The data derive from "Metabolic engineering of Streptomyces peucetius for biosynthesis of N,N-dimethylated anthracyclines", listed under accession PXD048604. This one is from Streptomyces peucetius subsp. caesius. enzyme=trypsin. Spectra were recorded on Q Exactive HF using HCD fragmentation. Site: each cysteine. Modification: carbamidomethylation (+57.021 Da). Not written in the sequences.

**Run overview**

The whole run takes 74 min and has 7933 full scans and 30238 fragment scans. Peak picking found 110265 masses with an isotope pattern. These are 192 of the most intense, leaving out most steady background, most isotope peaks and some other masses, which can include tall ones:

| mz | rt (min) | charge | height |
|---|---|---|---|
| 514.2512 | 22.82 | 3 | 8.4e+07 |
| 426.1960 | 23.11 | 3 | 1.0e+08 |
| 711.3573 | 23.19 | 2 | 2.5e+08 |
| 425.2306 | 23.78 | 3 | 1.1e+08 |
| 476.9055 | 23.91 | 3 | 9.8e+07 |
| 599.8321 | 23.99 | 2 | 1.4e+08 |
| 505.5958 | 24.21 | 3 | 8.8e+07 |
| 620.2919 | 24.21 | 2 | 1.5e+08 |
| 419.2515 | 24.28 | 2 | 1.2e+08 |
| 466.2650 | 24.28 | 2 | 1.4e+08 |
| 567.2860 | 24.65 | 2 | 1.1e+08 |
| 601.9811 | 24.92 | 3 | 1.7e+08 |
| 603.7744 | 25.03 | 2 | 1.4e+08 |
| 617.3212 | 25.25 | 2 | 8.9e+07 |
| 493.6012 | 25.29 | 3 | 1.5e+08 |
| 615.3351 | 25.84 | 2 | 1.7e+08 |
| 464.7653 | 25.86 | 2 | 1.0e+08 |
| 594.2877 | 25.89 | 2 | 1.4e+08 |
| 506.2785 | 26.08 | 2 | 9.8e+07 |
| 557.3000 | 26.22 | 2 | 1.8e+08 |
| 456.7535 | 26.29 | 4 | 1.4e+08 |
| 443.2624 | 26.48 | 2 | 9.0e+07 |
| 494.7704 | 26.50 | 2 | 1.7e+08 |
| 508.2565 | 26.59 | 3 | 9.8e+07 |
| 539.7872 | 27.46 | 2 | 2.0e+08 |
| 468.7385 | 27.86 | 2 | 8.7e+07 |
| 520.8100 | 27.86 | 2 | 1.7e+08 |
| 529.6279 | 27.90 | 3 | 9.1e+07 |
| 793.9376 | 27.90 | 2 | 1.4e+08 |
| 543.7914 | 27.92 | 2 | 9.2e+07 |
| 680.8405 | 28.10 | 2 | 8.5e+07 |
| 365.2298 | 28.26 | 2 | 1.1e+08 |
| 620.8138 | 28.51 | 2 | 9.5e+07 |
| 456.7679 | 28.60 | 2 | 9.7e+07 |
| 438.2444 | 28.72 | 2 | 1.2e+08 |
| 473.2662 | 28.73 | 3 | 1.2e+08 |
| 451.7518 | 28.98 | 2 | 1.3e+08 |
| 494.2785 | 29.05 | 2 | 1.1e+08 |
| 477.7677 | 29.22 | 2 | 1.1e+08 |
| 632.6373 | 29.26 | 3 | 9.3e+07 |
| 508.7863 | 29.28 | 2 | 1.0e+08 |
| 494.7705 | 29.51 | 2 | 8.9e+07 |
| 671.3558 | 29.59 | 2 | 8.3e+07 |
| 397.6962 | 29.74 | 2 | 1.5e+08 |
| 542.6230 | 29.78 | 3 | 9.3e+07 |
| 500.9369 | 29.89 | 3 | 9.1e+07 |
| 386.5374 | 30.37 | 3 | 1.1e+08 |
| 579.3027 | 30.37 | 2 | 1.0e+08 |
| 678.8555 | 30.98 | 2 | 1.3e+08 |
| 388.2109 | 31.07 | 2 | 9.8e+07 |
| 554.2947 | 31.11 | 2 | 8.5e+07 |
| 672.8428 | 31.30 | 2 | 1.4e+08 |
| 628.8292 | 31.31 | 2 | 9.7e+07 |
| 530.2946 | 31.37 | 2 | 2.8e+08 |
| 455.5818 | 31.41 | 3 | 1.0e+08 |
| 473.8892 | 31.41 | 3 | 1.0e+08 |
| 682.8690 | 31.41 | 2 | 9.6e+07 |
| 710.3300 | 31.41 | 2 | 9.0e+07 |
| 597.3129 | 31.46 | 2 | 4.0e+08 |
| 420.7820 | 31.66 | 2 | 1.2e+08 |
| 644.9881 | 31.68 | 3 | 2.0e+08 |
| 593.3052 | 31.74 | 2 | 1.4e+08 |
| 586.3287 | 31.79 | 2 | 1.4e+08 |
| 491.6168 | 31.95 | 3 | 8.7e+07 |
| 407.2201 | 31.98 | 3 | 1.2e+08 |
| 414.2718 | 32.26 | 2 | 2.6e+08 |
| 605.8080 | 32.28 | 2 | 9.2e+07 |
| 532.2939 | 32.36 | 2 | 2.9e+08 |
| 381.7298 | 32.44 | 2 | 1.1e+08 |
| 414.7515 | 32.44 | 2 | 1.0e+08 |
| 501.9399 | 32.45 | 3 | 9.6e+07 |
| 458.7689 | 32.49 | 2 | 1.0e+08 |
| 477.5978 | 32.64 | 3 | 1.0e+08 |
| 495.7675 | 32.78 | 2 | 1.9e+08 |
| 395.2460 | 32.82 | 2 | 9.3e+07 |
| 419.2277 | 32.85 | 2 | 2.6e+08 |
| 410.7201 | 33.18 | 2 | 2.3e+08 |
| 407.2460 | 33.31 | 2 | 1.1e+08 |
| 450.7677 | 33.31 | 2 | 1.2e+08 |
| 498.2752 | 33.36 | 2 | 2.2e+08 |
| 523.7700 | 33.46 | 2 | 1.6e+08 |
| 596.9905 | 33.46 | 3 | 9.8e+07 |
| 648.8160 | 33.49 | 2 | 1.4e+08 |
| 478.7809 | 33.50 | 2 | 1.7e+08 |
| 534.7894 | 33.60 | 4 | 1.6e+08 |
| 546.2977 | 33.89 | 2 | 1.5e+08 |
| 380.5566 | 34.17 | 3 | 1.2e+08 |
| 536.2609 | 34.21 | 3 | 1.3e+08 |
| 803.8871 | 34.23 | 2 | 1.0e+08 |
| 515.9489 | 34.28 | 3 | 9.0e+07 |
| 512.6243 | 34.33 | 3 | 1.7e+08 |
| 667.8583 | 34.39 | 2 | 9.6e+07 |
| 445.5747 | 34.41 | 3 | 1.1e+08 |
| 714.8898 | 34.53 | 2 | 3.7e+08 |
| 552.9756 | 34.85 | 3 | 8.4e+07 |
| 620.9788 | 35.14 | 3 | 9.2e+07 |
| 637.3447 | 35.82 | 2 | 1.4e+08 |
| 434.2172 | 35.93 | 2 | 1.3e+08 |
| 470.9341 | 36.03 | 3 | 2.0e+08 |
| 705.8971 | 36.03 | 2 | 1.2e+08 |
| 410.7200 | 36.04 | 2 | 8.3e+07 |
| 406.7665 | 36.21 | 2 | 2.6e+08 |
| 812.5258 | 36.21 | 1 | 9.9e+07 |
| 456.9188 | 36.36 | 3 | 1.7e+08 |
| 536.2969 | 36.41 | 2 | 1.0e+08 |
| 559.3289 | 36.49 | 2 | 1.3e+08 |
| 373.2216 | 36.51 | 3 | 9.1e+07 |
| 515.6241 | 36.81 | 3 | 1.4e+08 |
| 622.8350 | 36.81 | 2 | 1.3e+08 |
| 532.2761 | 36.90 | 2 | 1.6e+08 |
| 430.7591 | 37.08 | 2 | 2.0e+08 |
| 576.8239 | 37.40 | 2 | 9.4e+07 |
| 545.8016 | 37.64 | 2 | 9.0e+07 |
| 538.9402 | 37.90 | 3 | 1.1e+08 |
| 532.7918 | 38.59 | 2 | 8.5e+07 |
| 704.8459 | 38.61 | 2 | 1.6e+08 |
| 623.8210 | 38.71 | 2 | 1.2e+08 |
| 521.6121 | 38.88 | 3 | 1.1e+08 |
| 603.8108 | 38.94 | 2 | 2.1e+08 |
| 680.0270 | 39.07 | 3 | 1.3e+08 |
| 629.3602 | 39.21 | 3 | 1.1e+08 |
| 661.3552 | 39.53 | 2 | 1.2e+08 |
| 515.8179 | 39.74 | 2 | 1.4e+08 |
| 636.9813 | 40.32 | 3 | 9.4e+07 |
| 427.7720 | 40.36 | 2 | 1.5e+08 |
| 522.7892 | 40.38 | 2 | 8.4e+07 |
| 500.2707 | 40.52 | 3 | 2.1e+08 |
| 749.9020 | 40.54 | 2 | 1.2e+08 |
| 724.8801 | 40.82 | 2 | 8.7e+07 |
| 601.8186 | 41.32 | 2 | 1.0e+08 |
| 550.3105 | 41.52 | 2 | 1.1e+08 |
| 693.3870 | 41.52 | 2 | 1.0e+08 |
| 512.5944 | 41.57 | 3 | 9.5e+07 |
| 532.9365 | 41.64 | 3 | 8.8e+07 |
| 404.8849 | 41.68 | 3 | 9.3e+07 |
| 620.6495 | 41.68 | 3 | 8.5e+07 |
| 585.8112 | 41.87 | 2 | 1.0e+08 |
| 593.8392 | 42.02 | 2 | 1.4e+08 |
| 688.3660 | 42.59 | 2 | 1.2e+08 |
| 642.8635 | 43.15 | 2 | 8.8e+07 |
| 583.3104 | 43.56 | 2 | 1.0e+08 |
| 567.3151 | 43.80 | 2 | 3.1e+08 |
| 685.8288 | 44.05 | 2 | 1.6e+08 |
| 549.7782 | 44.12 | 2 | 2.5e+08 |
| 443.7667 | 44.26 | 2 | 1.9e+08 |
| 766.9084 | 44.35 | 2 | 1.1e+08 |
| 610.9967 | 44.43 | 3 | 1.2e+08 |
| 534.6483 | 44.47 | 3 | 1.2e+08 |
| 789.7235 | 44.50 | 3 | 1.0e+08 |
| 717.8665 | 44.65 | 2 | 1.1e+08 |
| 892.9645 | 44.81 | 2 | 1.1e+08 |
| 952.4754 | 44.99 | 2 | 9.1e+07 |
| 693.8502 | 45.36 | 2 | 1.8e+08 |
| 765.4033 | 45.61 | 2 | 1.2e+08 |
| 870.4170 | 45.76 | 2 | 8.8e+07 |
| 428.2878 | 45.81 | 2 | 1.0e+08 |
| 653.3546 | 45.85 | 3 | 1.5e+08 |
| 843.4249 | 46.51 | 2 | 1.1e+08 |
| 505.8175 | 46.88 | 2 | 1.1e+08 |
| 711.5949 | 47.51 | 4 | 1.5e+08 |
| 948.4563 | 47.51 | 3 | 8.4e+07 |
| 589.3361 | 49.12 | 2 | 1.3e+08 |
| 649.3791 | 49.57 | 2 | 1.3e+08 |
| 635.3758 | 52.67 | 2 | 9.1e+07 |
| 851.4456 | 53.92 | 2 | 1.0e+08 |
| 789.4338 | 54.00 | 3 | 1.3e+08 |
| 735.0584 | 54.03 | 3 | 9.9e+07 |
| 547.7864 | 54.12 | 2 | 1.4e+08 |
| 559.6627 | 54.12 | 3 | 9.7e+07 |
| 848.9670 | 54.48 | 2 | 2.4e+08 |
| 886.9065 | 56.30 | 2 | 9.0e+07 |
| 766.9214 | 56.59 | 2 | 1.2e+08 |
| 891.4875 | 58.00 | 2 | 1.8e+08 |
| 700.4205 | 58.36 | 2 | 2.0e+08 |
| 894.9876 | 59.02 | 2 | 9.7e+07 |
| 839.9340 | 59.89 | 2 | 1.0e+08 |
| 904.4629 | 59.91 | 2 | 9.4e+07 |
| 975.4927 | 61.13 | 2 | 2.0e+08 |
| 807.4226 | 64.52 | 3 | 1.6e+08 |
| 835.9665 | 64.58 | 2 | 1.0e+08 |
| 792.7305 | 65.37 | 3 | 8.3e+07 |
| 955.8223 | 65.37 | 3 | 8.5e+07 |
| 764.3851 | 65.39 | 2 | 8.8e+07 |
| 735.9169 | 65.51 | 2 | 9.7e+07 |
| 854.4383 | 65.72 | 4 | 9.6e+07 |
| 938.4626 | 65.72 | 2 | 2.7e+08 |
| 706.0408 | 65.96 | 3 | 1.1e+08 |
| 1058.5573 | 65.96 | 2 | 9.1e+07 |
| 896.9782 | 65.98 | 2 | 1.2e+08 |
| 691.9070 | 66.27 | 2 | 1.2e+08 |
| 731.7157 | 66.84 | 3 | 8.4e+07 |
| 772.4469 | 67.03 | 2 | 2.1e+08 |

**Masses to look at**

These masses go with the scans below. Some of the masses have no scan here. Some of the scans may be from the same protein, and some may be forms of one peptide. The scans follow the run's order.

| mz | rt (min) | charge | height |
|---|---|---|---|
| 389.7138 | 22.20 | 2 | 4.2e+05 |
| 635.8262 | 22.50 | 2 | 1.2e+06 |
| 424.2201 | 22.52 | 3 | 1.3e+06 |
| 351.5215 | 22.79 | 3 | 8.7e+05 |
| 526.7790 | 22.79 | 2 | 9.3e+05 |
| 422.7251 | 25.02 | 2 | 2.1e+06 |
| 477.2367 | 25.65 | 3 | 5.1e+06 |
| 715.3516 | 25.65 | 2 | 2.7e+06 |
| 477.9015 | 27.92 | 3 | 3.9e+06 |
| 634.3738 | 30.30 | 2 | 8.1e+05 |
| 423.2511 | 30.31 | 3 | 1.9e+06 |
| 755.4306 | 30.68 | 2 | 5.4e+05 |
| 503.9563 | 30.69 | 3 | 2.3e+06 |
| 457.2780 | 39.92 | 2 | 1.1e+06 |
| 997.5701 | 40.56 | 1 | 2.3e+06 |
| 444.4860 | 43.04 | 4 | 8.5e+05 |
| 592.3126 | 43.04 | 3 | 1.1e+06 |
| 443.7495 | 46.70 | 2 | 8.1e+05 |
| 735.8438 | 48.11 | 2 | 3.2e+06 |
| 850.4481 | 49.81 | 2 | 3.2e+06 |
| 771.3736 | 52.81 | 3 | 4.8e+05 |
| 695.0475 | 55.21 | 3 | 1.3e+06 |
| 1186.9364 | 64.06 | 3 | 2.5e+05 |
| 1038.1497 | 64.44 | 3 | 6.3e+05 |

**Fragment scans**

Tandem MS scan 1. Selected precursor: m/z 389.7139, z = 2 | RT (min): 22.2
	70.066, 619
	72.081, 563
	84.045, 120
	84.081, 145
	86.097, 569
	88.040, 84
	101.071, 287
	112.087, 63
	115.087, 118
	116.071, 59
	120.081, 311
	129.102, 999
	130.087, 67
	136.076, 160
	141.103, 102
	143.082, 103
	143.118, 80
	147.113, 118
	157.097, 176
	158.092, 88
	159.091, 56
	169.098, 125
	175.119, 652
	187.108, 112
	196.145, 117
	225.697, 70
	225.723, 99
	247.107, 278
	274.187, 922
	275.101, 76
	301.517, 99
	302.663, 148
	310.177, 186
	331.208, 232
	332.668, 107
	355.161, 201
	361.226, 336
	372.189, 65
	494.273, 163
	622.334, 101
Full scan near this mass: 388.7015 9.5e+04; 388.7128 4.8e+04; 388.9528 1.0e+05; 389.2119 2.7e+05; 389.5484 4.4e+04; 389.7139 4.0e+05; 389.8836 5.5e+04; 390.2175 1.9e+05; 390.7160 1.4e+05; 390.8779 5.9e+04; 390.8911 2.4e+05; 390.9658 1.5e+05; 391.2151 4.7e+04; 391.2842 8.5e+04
ID: GVQYGVR (0.99)
Peaks accounted for: imm V 72.081 | imm Q-NH3 84.045 | imm Q 101.071 | imm R-NH3 112.087 | a2 129.102 | imm Y 136.076 | b2 157.097 | y1-NH3 158.092 | y1 175.119 | y2 274.187 | y3 331.208 | y4 494.273 | y5 622.334

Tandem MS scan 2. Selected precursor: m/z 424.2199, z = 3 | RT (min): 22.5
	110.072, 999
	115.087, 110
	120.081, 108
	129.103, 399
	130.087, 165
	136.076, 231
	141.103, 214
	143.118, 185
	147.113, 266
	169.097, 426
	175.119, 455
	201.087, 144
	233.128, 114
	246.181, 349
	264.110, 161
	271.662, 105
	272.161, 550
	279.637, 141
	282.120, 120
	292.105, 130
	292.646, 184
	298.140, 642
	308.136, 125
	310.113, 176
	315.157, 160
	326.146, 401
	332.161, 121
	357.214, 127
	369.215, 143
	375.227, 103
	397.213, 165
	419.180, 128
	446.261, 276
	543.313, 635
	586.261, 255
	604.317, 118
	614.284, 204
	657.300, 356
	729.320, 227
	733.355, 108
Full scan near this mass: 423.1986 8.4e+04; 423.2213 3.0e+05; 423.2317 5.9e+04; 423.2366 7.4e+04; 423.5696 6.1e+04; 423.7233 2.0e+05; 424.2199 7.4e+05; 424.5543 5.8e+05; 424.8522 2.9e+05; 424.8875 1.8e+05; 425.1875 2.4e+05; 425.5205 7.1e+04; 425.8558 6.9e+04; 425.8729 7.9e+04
ID: STHPYAAPAEVK (0.99)
Peaks accounted for: imm H 110.072 | y1-H2O 129.103 | y1-NH3 130.087 | imm Y 136.076 | internal AP-CO 141.103 | y1 147.113 | internal AP 169.097 | internal AE 201.087 | y2 246.181 | y5++ 272.161 | internal PAE 298.140 | b3-H2O 308.136 | b3 326.146 | internal PYA 332.161 | y3-H2O 357.214 | y3 375.227 | y4 446.261 | y5 543.313 | b5 586.261 | b6 657.300

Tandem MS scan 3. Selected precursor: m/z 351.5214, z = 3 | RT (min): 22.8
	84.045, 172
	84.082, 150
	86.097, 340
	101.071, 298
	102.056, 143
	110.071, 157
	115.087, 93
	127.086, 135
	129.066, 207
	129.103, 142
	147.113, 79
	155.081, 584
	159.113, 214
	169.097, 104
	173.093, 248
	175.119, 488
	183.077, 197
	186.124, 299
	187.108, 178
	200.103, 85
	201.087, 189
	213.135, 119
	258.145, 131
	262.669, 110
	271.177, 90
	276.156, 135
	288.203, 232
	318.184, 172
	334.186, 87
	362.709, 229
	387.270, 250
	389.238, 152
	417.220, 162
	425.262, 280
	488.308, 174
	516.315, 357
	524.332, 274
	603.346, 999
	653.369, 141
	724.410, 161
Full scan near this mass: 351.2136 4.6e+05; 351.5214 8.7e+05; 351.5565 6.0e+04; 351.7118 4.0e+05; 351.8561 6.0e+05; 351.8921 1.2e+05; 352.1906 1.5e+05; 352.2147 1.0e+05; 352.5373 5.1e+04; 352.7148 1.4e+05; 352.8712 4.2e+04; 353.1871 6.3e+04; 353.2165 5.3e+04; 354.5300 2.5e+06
ID: EAGAAEVHIR (0.99)
Peaks accounted for: imm E-H2O 84.045 | imm L/I 86.097 | internal AG-CO 101.071 | a1 102.056 | imm H 110.071 | internal AG 129.066 | a2 173.093 | y1 175.119 | b2-H2O 183.077 | internal AGA 200.103 | b2 201.087 | y3++ 213.135 | y4++ 262.669 | y2-NH3 271.177 | y2 288.203 | y5-H2O++ 318.184 | y6++ 362.709 | y3 425.262 | y4 524.332 | y5 653.369 | y6 724.410

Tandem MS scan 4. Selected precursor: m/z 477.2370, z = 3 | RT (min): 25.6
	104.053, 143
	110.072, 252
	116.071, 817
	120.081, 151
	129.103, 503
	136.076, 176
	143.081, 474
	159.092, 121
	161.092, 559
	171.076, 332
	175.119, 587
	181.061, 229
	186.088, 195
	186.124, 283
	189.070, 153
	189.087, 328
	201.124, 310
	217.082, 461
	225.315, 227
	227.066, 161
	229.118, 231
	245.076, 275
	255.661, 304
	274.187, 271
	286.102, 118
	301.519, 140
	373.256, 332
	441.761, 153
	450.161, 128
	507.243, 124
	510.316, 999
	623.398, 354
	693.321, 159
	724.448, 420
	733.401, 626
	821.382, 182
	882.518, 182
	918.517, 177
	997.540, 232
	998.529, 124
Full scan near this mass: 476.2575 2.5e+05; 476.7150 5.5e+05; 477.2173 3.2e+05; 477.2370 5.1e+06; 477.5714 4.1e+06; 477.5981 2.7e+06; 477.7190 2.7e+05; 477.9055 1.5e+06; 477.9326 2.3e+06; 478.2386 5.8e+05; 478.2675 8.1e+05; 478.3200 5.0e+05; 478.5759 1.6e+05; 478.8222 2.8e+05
ID: STDEDGTTIHVVR (0.99)
Peaks accounted for: imm H 110.072 | a2 161.092 | b2-H2O 171.076 | y1 175.119 | b2 189.087 | internal TD 217.082 | internal DE-H2O 227.066 | internal DE 245.076 | y4++ 255.661 | y2 274.187 | b3-H2O 286.102 | y3 373.256 | y8++ 441.761 | y4 510.316 | y5 623.398 | y6 724.448 | y8 882.518 | y9 997.540

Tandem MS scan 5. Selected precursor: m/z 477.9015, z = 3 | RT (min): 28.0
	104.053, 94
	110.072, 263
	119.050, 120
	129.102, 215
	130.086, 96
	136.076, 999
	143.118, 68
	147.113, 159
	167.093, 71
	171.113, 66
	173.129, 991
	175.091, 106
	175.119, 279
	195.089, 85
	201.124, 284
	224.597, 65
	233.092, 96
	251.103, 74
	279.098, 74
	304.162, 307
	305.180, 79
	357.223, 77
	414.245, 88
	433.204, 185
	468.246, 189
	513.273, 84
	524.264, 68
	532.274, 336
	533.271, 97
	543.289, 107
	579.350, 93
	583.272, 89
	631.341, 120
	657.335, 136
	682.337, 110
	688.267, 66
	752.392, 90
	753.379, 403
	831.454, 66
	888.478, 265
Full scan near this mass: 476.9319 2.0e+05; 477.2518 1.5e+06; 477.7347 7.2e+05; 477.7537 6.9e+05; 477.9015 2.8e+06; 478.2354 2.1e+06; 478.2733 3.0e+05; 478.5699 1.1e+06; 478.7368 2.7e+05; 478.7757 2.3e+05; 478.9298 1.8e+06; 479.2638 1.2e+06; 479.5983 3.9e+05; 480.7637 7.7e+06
ID: YDAGHGSLVVEER (0.99)
Peaks accounted for: imm H 110.072 | imm Y 136.076 | internal GH-CO 167.093 | internal SL-CO 173.129 | y1 175.119 | internal GH 195.089 | internal SL 201.124 | a2 251.103 | b2 279.098 | y2 304.162 | y3 433.204 | y9++ 513.273 | y4 532.274 | y10-NH3++ 533.271 | y5 631.341 | b7 688.267 | y7 831.454 | y8 888.478

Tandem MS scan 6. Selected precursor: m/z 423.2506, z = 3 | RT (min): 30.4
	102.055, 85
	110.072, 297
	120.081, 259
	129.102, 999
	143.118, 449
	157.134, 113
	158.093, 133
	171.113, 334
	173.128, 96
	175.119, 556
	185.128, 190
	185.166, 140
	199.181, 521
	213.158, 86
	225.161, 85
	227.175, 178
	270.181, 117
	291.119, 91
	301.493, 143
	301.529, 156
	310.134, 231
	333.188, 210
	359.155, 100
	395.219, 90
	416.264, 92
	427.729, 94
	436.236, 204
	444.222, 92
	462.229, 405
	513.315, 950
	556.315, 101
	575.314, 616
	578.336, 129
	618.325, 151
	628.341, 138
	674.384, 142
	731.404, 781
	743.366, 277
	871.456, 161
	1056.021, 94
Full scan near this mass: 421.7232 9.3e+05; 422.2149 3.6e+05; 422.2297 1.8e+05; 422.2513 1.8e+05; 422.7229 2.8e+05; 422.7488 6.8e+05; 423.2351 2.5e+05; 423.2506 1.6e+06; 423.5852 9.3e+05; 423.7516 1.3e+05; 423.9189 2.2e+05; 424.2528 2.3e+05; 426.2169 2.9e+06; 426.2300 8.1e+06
ID: ILAVKDDPAAVR (0.99)
Peaks accounted for: y1-NH3 158.093 | y1 175.119 | a2 199.181 | b2 227.175 | internal KDD 359.155 | y4 416.264 | y8++ 436.236 | y5 513.315 | y6 628.341 | y7 743.366 | y8 871.456

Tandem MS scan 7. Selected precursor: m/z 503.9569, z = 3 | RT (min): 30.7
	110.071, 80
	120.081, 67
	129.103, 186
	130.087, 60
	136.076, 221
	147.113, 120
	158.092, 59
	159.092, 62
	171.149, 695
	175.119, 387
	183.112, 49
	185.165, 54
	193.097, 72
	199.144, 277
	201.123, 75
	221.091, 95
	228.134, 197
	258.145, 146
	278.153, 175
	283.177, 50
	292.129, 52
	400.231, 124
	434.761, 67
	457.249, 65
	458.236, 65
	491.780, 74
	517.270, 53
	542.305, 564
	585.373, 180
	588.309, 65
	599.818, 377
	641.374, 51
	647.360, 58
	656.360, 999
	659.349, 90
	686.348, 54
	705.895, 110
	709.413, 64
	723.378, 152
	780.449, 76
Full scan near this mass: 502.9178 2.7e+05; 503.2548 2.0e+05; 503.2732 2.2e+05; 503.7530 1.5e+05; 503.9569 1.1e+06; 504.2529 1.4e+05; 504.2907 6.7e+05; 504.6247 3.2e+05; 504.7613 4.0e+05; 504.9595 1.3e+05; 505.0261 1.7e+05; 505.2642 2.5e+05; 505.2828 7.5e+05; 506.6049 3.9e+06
ID: VVLDTNAAAVRPGAR (0.99)
Peaks accounted for: y1-NH3 158.092 | a2 171.149 | y1 175.119 | b2 199.144 | y4 400.231 | y9++ 434.761 | y10++ 491.780 | y11++ 542.305 | y12++ 599.818 | y13-H2O++ 647.360 | y13++ 656.360 | y14++ 705.895 | y7-NH3 709.413 | y8-NH3 780.449

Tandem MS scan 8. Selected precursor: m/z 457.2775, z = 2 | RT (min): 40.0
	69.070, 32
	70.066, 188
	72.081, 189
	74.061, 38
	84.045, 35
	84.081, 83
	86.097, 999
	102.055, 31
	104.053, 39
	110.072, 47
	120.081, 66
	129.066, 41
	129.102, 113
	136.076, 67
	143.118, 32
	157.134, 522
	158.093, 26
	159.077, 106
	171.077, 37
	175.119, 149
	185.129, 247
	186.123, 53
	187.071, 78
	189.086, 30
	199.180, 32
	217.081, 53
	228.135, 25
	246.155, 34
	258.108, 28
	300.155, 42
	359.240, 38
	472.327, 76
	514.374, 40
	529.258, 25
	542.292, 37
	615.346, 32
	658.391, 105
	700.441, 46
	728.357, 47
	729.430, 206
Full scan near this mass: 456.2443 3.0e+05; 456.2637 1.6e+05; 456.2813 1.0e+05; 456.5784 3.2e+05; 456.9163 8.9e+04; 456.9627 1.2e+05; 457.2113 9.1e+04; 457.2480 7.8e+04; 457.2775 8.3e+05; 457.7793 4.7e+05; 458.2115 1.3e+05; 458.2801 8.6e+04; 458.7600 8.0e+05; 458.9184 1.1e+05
ID: ALAGELLAR (0.99)
Peaks accounted for: imm E-H2O 84.045 | imm L/I 86.097 | imm E 102.055 | internal AG 129.066 | a2 157.134 | y1-NH3 158.093 | internal GE-CO 159.077 | y1 175.119 | b2 185.129 | internal GE 187.071 | y2 246.155 | internal AGE 258.108 | internal GEL 300.155 | y3 359.240 | y4 472.327 | y6 658.391 | y7 729.430

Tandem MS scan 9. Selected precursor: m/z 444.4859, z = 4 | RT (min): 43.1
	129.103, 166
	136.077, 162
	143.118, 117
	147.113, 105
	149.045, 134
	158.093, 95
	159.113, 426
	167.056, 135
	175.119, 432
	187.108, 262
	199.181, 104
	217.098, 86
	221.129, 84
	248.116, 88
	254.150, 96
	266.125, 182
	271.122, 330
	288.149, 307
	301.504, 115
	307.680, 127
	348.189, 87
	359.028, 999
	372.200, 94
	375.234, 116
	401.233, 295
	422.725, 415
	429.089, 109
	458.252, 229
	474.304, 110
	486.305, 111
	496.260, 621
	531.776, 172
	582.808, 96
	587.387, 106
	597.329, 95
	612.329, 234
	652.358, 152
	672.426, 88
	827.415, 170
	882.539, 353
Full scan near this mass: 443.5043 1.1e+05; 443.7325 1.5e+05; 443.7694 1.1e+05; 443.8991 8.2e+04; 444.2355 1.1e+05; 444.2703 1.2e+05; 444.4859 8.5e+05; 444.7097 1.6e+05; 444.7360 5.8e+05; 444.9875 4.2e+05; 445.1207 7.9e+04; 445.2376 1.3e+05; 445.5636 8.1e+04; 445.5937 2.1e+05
ID: MRLPNTAFTERPWR (0.99)
Peaks accounted for: y1-NH3 158.093 | y1 175.119 | b2-NH3 271.122 | b2 288.149 | y4++ 307.680 | b6-H2O++ 348.189 | y5++ 372.200 | b3 401.233 | y6++ 422.725 | y3 458.252 | y7++ 496.260 | y8++ 531.776 | y4-NH3 597.329 | b5 612.329 | y6-NH3 827.415

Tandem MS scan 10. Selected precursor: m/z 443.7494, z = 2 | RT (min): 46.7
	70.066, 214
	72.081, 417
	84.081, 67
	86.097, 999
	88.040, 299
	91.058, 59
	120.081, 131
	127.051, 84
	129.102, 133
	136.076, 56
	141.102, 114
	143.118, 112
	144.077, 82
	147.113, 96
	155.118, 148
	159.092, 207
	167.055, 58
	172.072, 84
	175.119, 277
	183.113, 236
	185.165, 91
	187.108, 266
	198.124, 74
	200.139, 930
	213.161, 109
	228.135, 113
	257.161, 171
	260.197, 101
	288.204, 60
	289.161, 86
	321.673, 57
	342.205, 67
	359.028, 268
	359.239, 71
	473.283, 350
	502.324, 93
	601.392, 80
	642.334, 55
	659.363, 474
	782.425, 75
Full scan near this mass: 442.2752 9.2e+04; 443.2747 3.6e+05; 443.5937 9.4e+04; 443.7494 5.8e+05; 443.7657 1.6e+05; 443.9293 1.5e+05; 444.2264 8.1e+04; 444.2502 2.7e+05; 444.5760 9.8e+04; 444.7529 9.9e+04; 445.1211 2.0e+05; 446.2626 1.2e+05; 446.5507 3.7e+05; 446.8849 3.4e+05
ID: NLWNALR (0.99)
Peaks accounted for: imm L/I 86.097 | imm W 159.092 | y1 175.119 | a2 200.139 | b2 228.135 | y2 288.204 | y5-NH3++ 321.673 | y3 359.239 | y4 473.283 | y5-NH3 642.334 | y5 659.363

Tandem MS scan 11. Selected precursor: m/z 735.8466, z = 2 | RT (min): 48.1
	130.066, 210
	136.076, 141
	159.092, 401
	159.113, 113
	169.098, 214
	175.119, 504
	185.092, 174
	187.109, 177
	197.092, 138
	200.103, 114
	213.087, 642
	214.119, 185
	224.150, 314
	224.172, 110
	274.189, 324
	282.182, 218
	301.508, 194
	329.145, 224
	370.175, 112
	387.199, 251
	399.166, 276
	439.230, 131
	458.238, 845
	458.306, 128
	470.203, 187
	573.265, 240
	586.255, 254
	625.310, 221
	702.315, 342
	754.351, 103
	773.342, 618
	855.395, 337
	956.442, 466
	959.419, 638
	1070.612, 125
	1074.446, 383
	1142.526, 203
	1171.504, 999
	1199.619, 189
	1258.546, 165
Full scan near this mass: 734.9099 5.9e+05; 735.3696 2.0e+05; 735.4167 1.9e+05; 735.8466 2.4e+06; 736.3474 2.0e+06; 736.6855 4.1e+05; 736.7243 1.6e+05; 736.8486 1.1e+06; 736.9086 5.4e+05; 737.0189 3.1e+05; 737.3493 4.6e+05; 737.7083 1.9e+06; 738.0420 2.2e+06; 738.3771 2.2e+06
ID: VSLPDWAEDAPDR (0.99)
Peaks accounted for: imm W 159.092 | a2 159.113 | b2-H2O 169.098 | y1 175.119 | internal PD-CO 185.092 | b2 187.109 | internal PD 213.087 | b3-H2O 282.182 | y3-NH3 370.175 | y3 387.199 | internal PDW 399.166 | y4 458.238 | internal PDWA 470.203 | y5 573.265 | y10++ 586.255 | y6 702.315 | y7 773.342 | y8 959.419 | y9 1074.446 | y10 1171.504

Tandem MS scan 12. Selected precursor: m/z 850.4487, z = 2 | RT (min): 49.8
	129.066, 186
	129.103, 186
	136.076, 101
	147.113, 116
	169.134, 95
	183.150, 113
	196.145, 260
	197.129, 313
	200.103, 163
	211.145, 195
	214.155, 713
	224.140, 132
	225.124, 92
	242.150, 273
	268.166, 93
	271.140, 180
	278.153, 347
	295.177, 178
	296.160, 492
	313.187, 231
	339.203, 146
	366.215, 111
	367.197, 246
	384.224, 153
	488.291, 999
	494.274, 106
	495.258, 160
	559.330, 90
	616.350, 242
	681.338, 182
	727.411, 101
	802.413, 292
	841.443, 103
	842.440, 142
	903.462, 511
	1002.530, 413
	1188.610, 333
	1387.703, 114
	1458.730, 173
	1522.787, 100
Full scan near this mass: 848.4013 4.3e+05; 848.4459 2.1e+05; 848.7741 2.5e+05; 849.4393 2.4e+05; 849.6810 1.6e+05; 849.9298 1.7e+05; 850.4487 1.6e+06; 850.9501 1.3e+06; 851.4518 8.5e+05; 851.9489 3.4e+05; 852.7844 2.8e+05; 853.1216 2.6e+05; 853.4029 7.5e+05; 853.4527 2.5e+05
ID: QIAAQWVTGEGAPIMK (0.99)
Peaks accounted for: internal GA 129.066 | y1-H2O 129.103 | y1 147.113 | internal PI-CO 183.150 | internal AQ 200.103 | internal PI 211.145 | a2 214.155 | b2-H2O 224.140 | b2-NH3 225.124 | b2 242.150 | internal AAQ 271.140 | y2 278.153 | b3-H2O 295.177 | b3-NH3 296.160 | b3 313.187 | internal GAPI 339.203 | b4-H2O 366.215 | b4-NH3 367.197 | b4 384.224 | y4 488.291 | b5-H2O 494.274 | b5-NH3 495.258 | y5 559.330 | y6 616.350 | b6-NH3 681.338 | y8 802.413 | parent-H2O++ 841.443 | y9 903.462 | y10 1002.530 | y11 1188.610 | y13 1387.703 | y14 1458.730

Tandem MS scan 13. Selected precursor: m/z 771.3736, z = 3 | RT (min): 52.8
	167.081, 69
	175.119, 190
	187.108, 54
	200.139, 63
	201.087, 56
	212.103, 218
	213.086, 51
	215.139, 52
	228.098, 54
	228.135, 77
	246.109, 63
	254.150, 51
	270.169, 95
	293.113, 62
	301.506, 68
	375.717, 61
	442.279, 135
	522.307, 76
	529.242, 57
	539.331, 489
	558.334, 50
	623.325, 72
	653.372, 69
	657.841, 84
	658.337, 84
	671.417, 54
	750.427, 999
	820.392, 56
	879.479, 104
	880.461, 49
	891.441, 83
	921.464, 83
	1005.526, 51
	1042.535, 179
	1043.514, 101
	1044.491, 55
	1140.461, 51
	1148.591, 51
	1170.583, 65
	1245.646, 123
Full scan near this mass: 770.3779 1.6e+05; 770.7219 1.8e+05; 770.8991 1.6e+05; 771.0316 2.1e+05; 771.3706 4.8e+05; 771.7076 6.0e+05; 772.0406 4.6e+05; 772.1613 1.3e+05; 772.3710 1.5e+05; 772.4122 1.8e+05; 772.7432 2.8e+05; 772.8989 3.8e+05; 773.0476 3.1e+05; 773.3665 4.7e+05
ID: TGSMVAYEGFVQYEPNPPAVR (0.90)
Peaks accounted for: y1 175.119 | internal VQ-CO 200.139 | internal PN 212.103 | b3-H2O 228.098 | internal VQ 228.135 | b3 246.109 | y5++ 270.169 | internal YE 293.113 | y7++ 375.717 | y4 442.279 | y5-NH3 522.307 | b6-H2O 529.242 | y5 539.331 | y6 653.372 | y7 750.427 | y8 879.479 | y9 1042.535 | y10 1170.583

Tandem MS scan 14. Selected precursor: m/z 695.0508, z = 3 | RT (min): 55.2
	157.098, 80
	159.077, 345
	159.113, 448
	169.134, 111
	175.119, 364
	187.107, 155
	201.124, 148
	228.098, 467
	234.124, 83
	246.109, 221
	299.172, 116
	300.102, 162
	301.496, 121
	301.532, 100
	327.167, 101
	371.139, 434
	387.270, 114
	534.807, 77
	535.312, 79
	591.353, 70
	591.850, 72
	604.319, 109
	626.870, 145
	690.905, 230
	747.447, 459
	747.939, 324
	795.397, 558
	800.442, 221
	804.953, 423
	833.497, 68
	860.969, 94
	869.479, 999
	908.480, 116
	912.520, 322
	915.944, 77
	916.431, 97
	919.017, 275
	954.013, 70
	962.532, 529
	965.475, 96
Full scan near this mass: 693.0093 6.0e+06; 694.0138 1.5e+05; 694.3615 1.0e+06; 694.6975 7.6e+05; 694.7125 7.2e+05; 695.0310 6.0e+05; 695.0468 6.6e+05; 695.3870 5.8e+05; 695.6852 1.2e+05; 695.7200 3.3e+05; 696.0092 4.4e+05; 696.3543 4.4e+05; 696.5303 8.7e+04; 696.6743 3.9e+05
ID: SASVEDLQALRPVAEEIVR with an M+1 precursor (0.99)
Peaks accounted for: b2 159.077 | internal SV-CO 159.113 | y1 175.119 | internal SV 187.107 | b3-H2O 228.098 | b3 246.109 | b4-H2O 327.167 | y3 387.270 | y9++ 534.807 | y9++ iso1 535.312 | y10++ 591.353 | y10++ iso1 591.850 | y11++ 626.870 | y12++ 690.905 | y13++ 747.447 | y14++ 804.953 | y15-NH3++ 860.969 | y15++ 869.479 | y8 912.520 | y16++ 919.017 | y17-NH3++ 954.013 | y17++ 962.532

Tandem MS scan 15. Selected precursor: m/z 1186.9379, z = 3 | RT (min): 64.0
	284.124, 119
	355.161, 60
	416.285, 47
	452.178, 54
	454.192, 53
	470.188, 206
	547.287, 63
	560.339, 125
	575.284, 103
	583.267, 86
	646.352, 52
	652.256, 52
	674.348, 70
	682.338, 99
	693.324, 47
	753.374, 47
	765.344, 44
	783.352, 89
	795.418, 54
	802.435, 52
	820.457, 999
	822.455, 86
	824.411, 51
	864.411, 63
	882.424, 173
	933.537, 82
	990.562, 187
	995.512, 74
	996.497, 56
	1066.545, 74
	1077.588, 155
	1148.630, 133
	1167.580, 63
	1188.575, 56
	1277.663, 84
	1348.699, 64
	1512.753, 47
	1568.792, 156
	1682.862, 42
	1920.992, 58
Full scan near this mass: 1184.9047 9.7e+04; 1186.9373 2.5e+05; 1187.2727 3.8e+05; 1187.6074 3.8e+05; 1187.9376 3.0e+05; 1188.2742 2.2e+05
ID: EAPADADLVIATPESGTPAAIGYAEASGIPYGSGLVK (0.90)
Peaks accounted for: internal PAD 284.124 | internal APAD 355.161 | y4 416.285 | internal PADAD 470.188 | y6 560.339 | internal PYGSGL 575.284 | internal PADADL 583.267 | b7-H2O 652.256 | b8-H2O 765.344 | b8 783.352 | y8-H2O 802.435 | y8 820.457 | b9-H2O 864.411 | b9 882.424 | y9 933.537 | y10 990.562 | b10 995.512 | b11 1066.545 | y11 1077.588 | y12 1148.630 | b12 1167.580 | y13 1277.663 | y14 1348.699 | y16 1568.792 | y20 1920.992

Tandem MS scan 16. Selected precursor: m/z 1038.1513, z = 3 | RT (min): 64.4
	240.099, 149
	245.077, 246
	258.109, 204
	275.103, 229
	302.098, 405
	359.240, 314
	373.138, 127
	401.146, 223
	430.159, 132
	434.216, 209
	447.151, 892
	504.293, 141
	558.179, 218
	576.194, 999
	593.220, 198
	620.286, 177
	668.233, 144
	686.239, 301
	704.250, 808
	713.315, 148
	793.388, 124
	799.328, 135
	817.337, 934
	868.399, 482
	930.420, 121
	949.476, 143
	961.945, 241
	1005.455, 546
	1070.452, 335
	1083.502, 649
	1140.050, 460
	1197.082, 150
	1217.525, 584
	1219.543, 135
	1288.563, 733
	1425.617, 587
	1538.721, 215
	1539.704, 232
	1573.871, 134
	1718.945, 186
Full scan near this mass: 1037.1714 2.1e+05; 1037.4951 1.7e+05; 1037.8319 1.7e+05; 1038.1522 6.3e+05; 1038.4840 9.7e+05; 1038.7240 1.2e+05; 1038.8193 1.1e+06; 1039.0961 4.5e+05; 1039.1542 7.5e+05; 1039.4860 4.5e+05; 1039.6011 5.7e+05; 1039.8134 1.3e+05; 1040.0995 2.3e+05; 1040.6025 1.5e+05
ID: QYGDEQIIGVSGPTELHAFSDTFGEVCR (0.90)
Peaks accounted for: internal EQ-H2O 240.099 | internal DE 245.077 | internal EQ 258.109 | b2-NH3 275.103 | internal GDE 302.098 | internal DEQ 373.138 | internal GDEQ 430.159 | y3 434.216 | b4-NH3 447.151 | b5-NH3 576.194 | b5 593.220 | y5 620.286 | b6-NH3 704.250 | y12++ 713.315 | b7-NH3 817.337 | y7 868.399 | b8-NH3 930.420 | y17++ 961.945 | y18++ 1005.455 | y9 1070.452 | y20++ 1083.502 | y21++ 1140.050 | y10 1217.525 | y11 1288.563 | y12 1425.617 | y13 1538.721

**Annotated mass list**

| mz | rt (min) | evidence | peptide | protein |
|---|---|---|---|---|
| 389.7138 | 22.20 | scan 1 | GVQYGVR | glyA |
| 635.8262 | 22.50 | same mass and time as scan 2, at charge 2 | STHPYAAPAEVK | - |
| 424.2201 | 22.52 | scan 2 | STHPYAAPAEVK | - |
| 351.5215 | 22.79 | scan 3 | EAGAAEVHIR | purF |
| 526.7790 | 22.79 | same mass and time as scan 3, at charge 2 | EAGAAEVHIR | purF |
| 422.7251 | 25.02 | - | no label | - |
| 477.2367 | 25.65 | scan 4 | STDEDGTTIHVVR | Prolyl oligopeptidase family serine peptidase (A0ABY6I915) |
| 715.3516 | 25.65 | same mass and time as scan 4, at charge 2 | STDEDGTTIHVVR | Prolyl oligopeptidase family serine peptidase (A0ABY6I915) |
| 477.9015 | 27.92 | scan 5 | YDAGHGSLVVEER | Prolyl oligopeptidase family serine peptidase (A0ABY6I915) |
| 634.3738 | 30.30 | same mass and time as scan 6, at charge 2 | ILAVKDDPAAVR | metF |
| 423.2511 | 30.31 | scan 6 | ILAVKDDPAAVR | metF |
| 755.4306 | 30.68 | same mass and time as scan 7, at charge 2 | VVLDTNAAAVRPGAR | - |
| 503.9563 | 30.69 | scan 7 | VVLDTNAAAVRPGAR | - |
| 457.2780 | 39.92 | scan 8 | ALAGELLAR | glyA |
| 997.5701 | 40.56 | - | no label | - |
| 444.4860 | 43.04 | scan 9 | MRLPNTAFTERPWR | - |
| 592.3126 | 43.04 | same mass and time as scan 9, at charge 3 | MRLPNTAFTERPWR | - |
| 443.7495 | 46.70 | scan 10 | NLWNALR | metF |
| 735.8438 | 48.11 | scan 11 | VSLPDWAEDAPDR | Prolyl oligopeptidase family serine peptidase (A0ABY6I915) |
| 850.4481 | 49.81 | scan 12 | QIAAQWVTGEGAPIMK | AIM24 family protein (A0ABY6IBN2) |
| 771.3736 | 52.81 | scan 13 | TGSMVAYEGFVQYEPNPPAVR | AIM24 family protein (A0ABY6IBN2) |
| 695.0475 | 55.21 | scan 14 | SASVEDLQALRPVAEEIVR with an M+1 precursor | - |
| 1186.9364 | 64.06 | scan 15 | EAPADADLVIATPESGTPAAIGYAEASGIPYGSGLVK | purF |
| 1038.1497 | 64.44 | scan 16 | QYGDEQIIGVSGPTELHAFSDTFGEVCR | - |

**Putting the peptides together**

- Scans 1 and 8: 2 peptides of Serine hydroxymethyltransferase (glyA, A0ABY6ICM9). These scans cover residues 144-150 and 297-305 of its 422 residues.
- Scans 3 and 15: 2 peptides of Amidophosphoribosyltransferase (purF, A0ABY6IAY2). These scans cover residues 301-337 and 395-404 of its 505 residues.
- Scans 4, 5 and 11: 3 peptides of Prolyl oligopeptidase family serine peptidase (OGH68_19880, A0ABY6I915). These scans cover residues 25-37, 135-147 and 573-585 of its 607 residues.
- Scans 6 and 10: 2 peptides of Methylenetetrahydrofolate reductase (metF, A0ABY6I6P8). These scans cover residues 42-48 and 248-259 of its 305 residues.
- Scans 12 and 13: 2 peptides of AIM24 family protein (OGH68_24295, A0ABY6IBN2). These scans cover residues 39-75 of its 226 residues.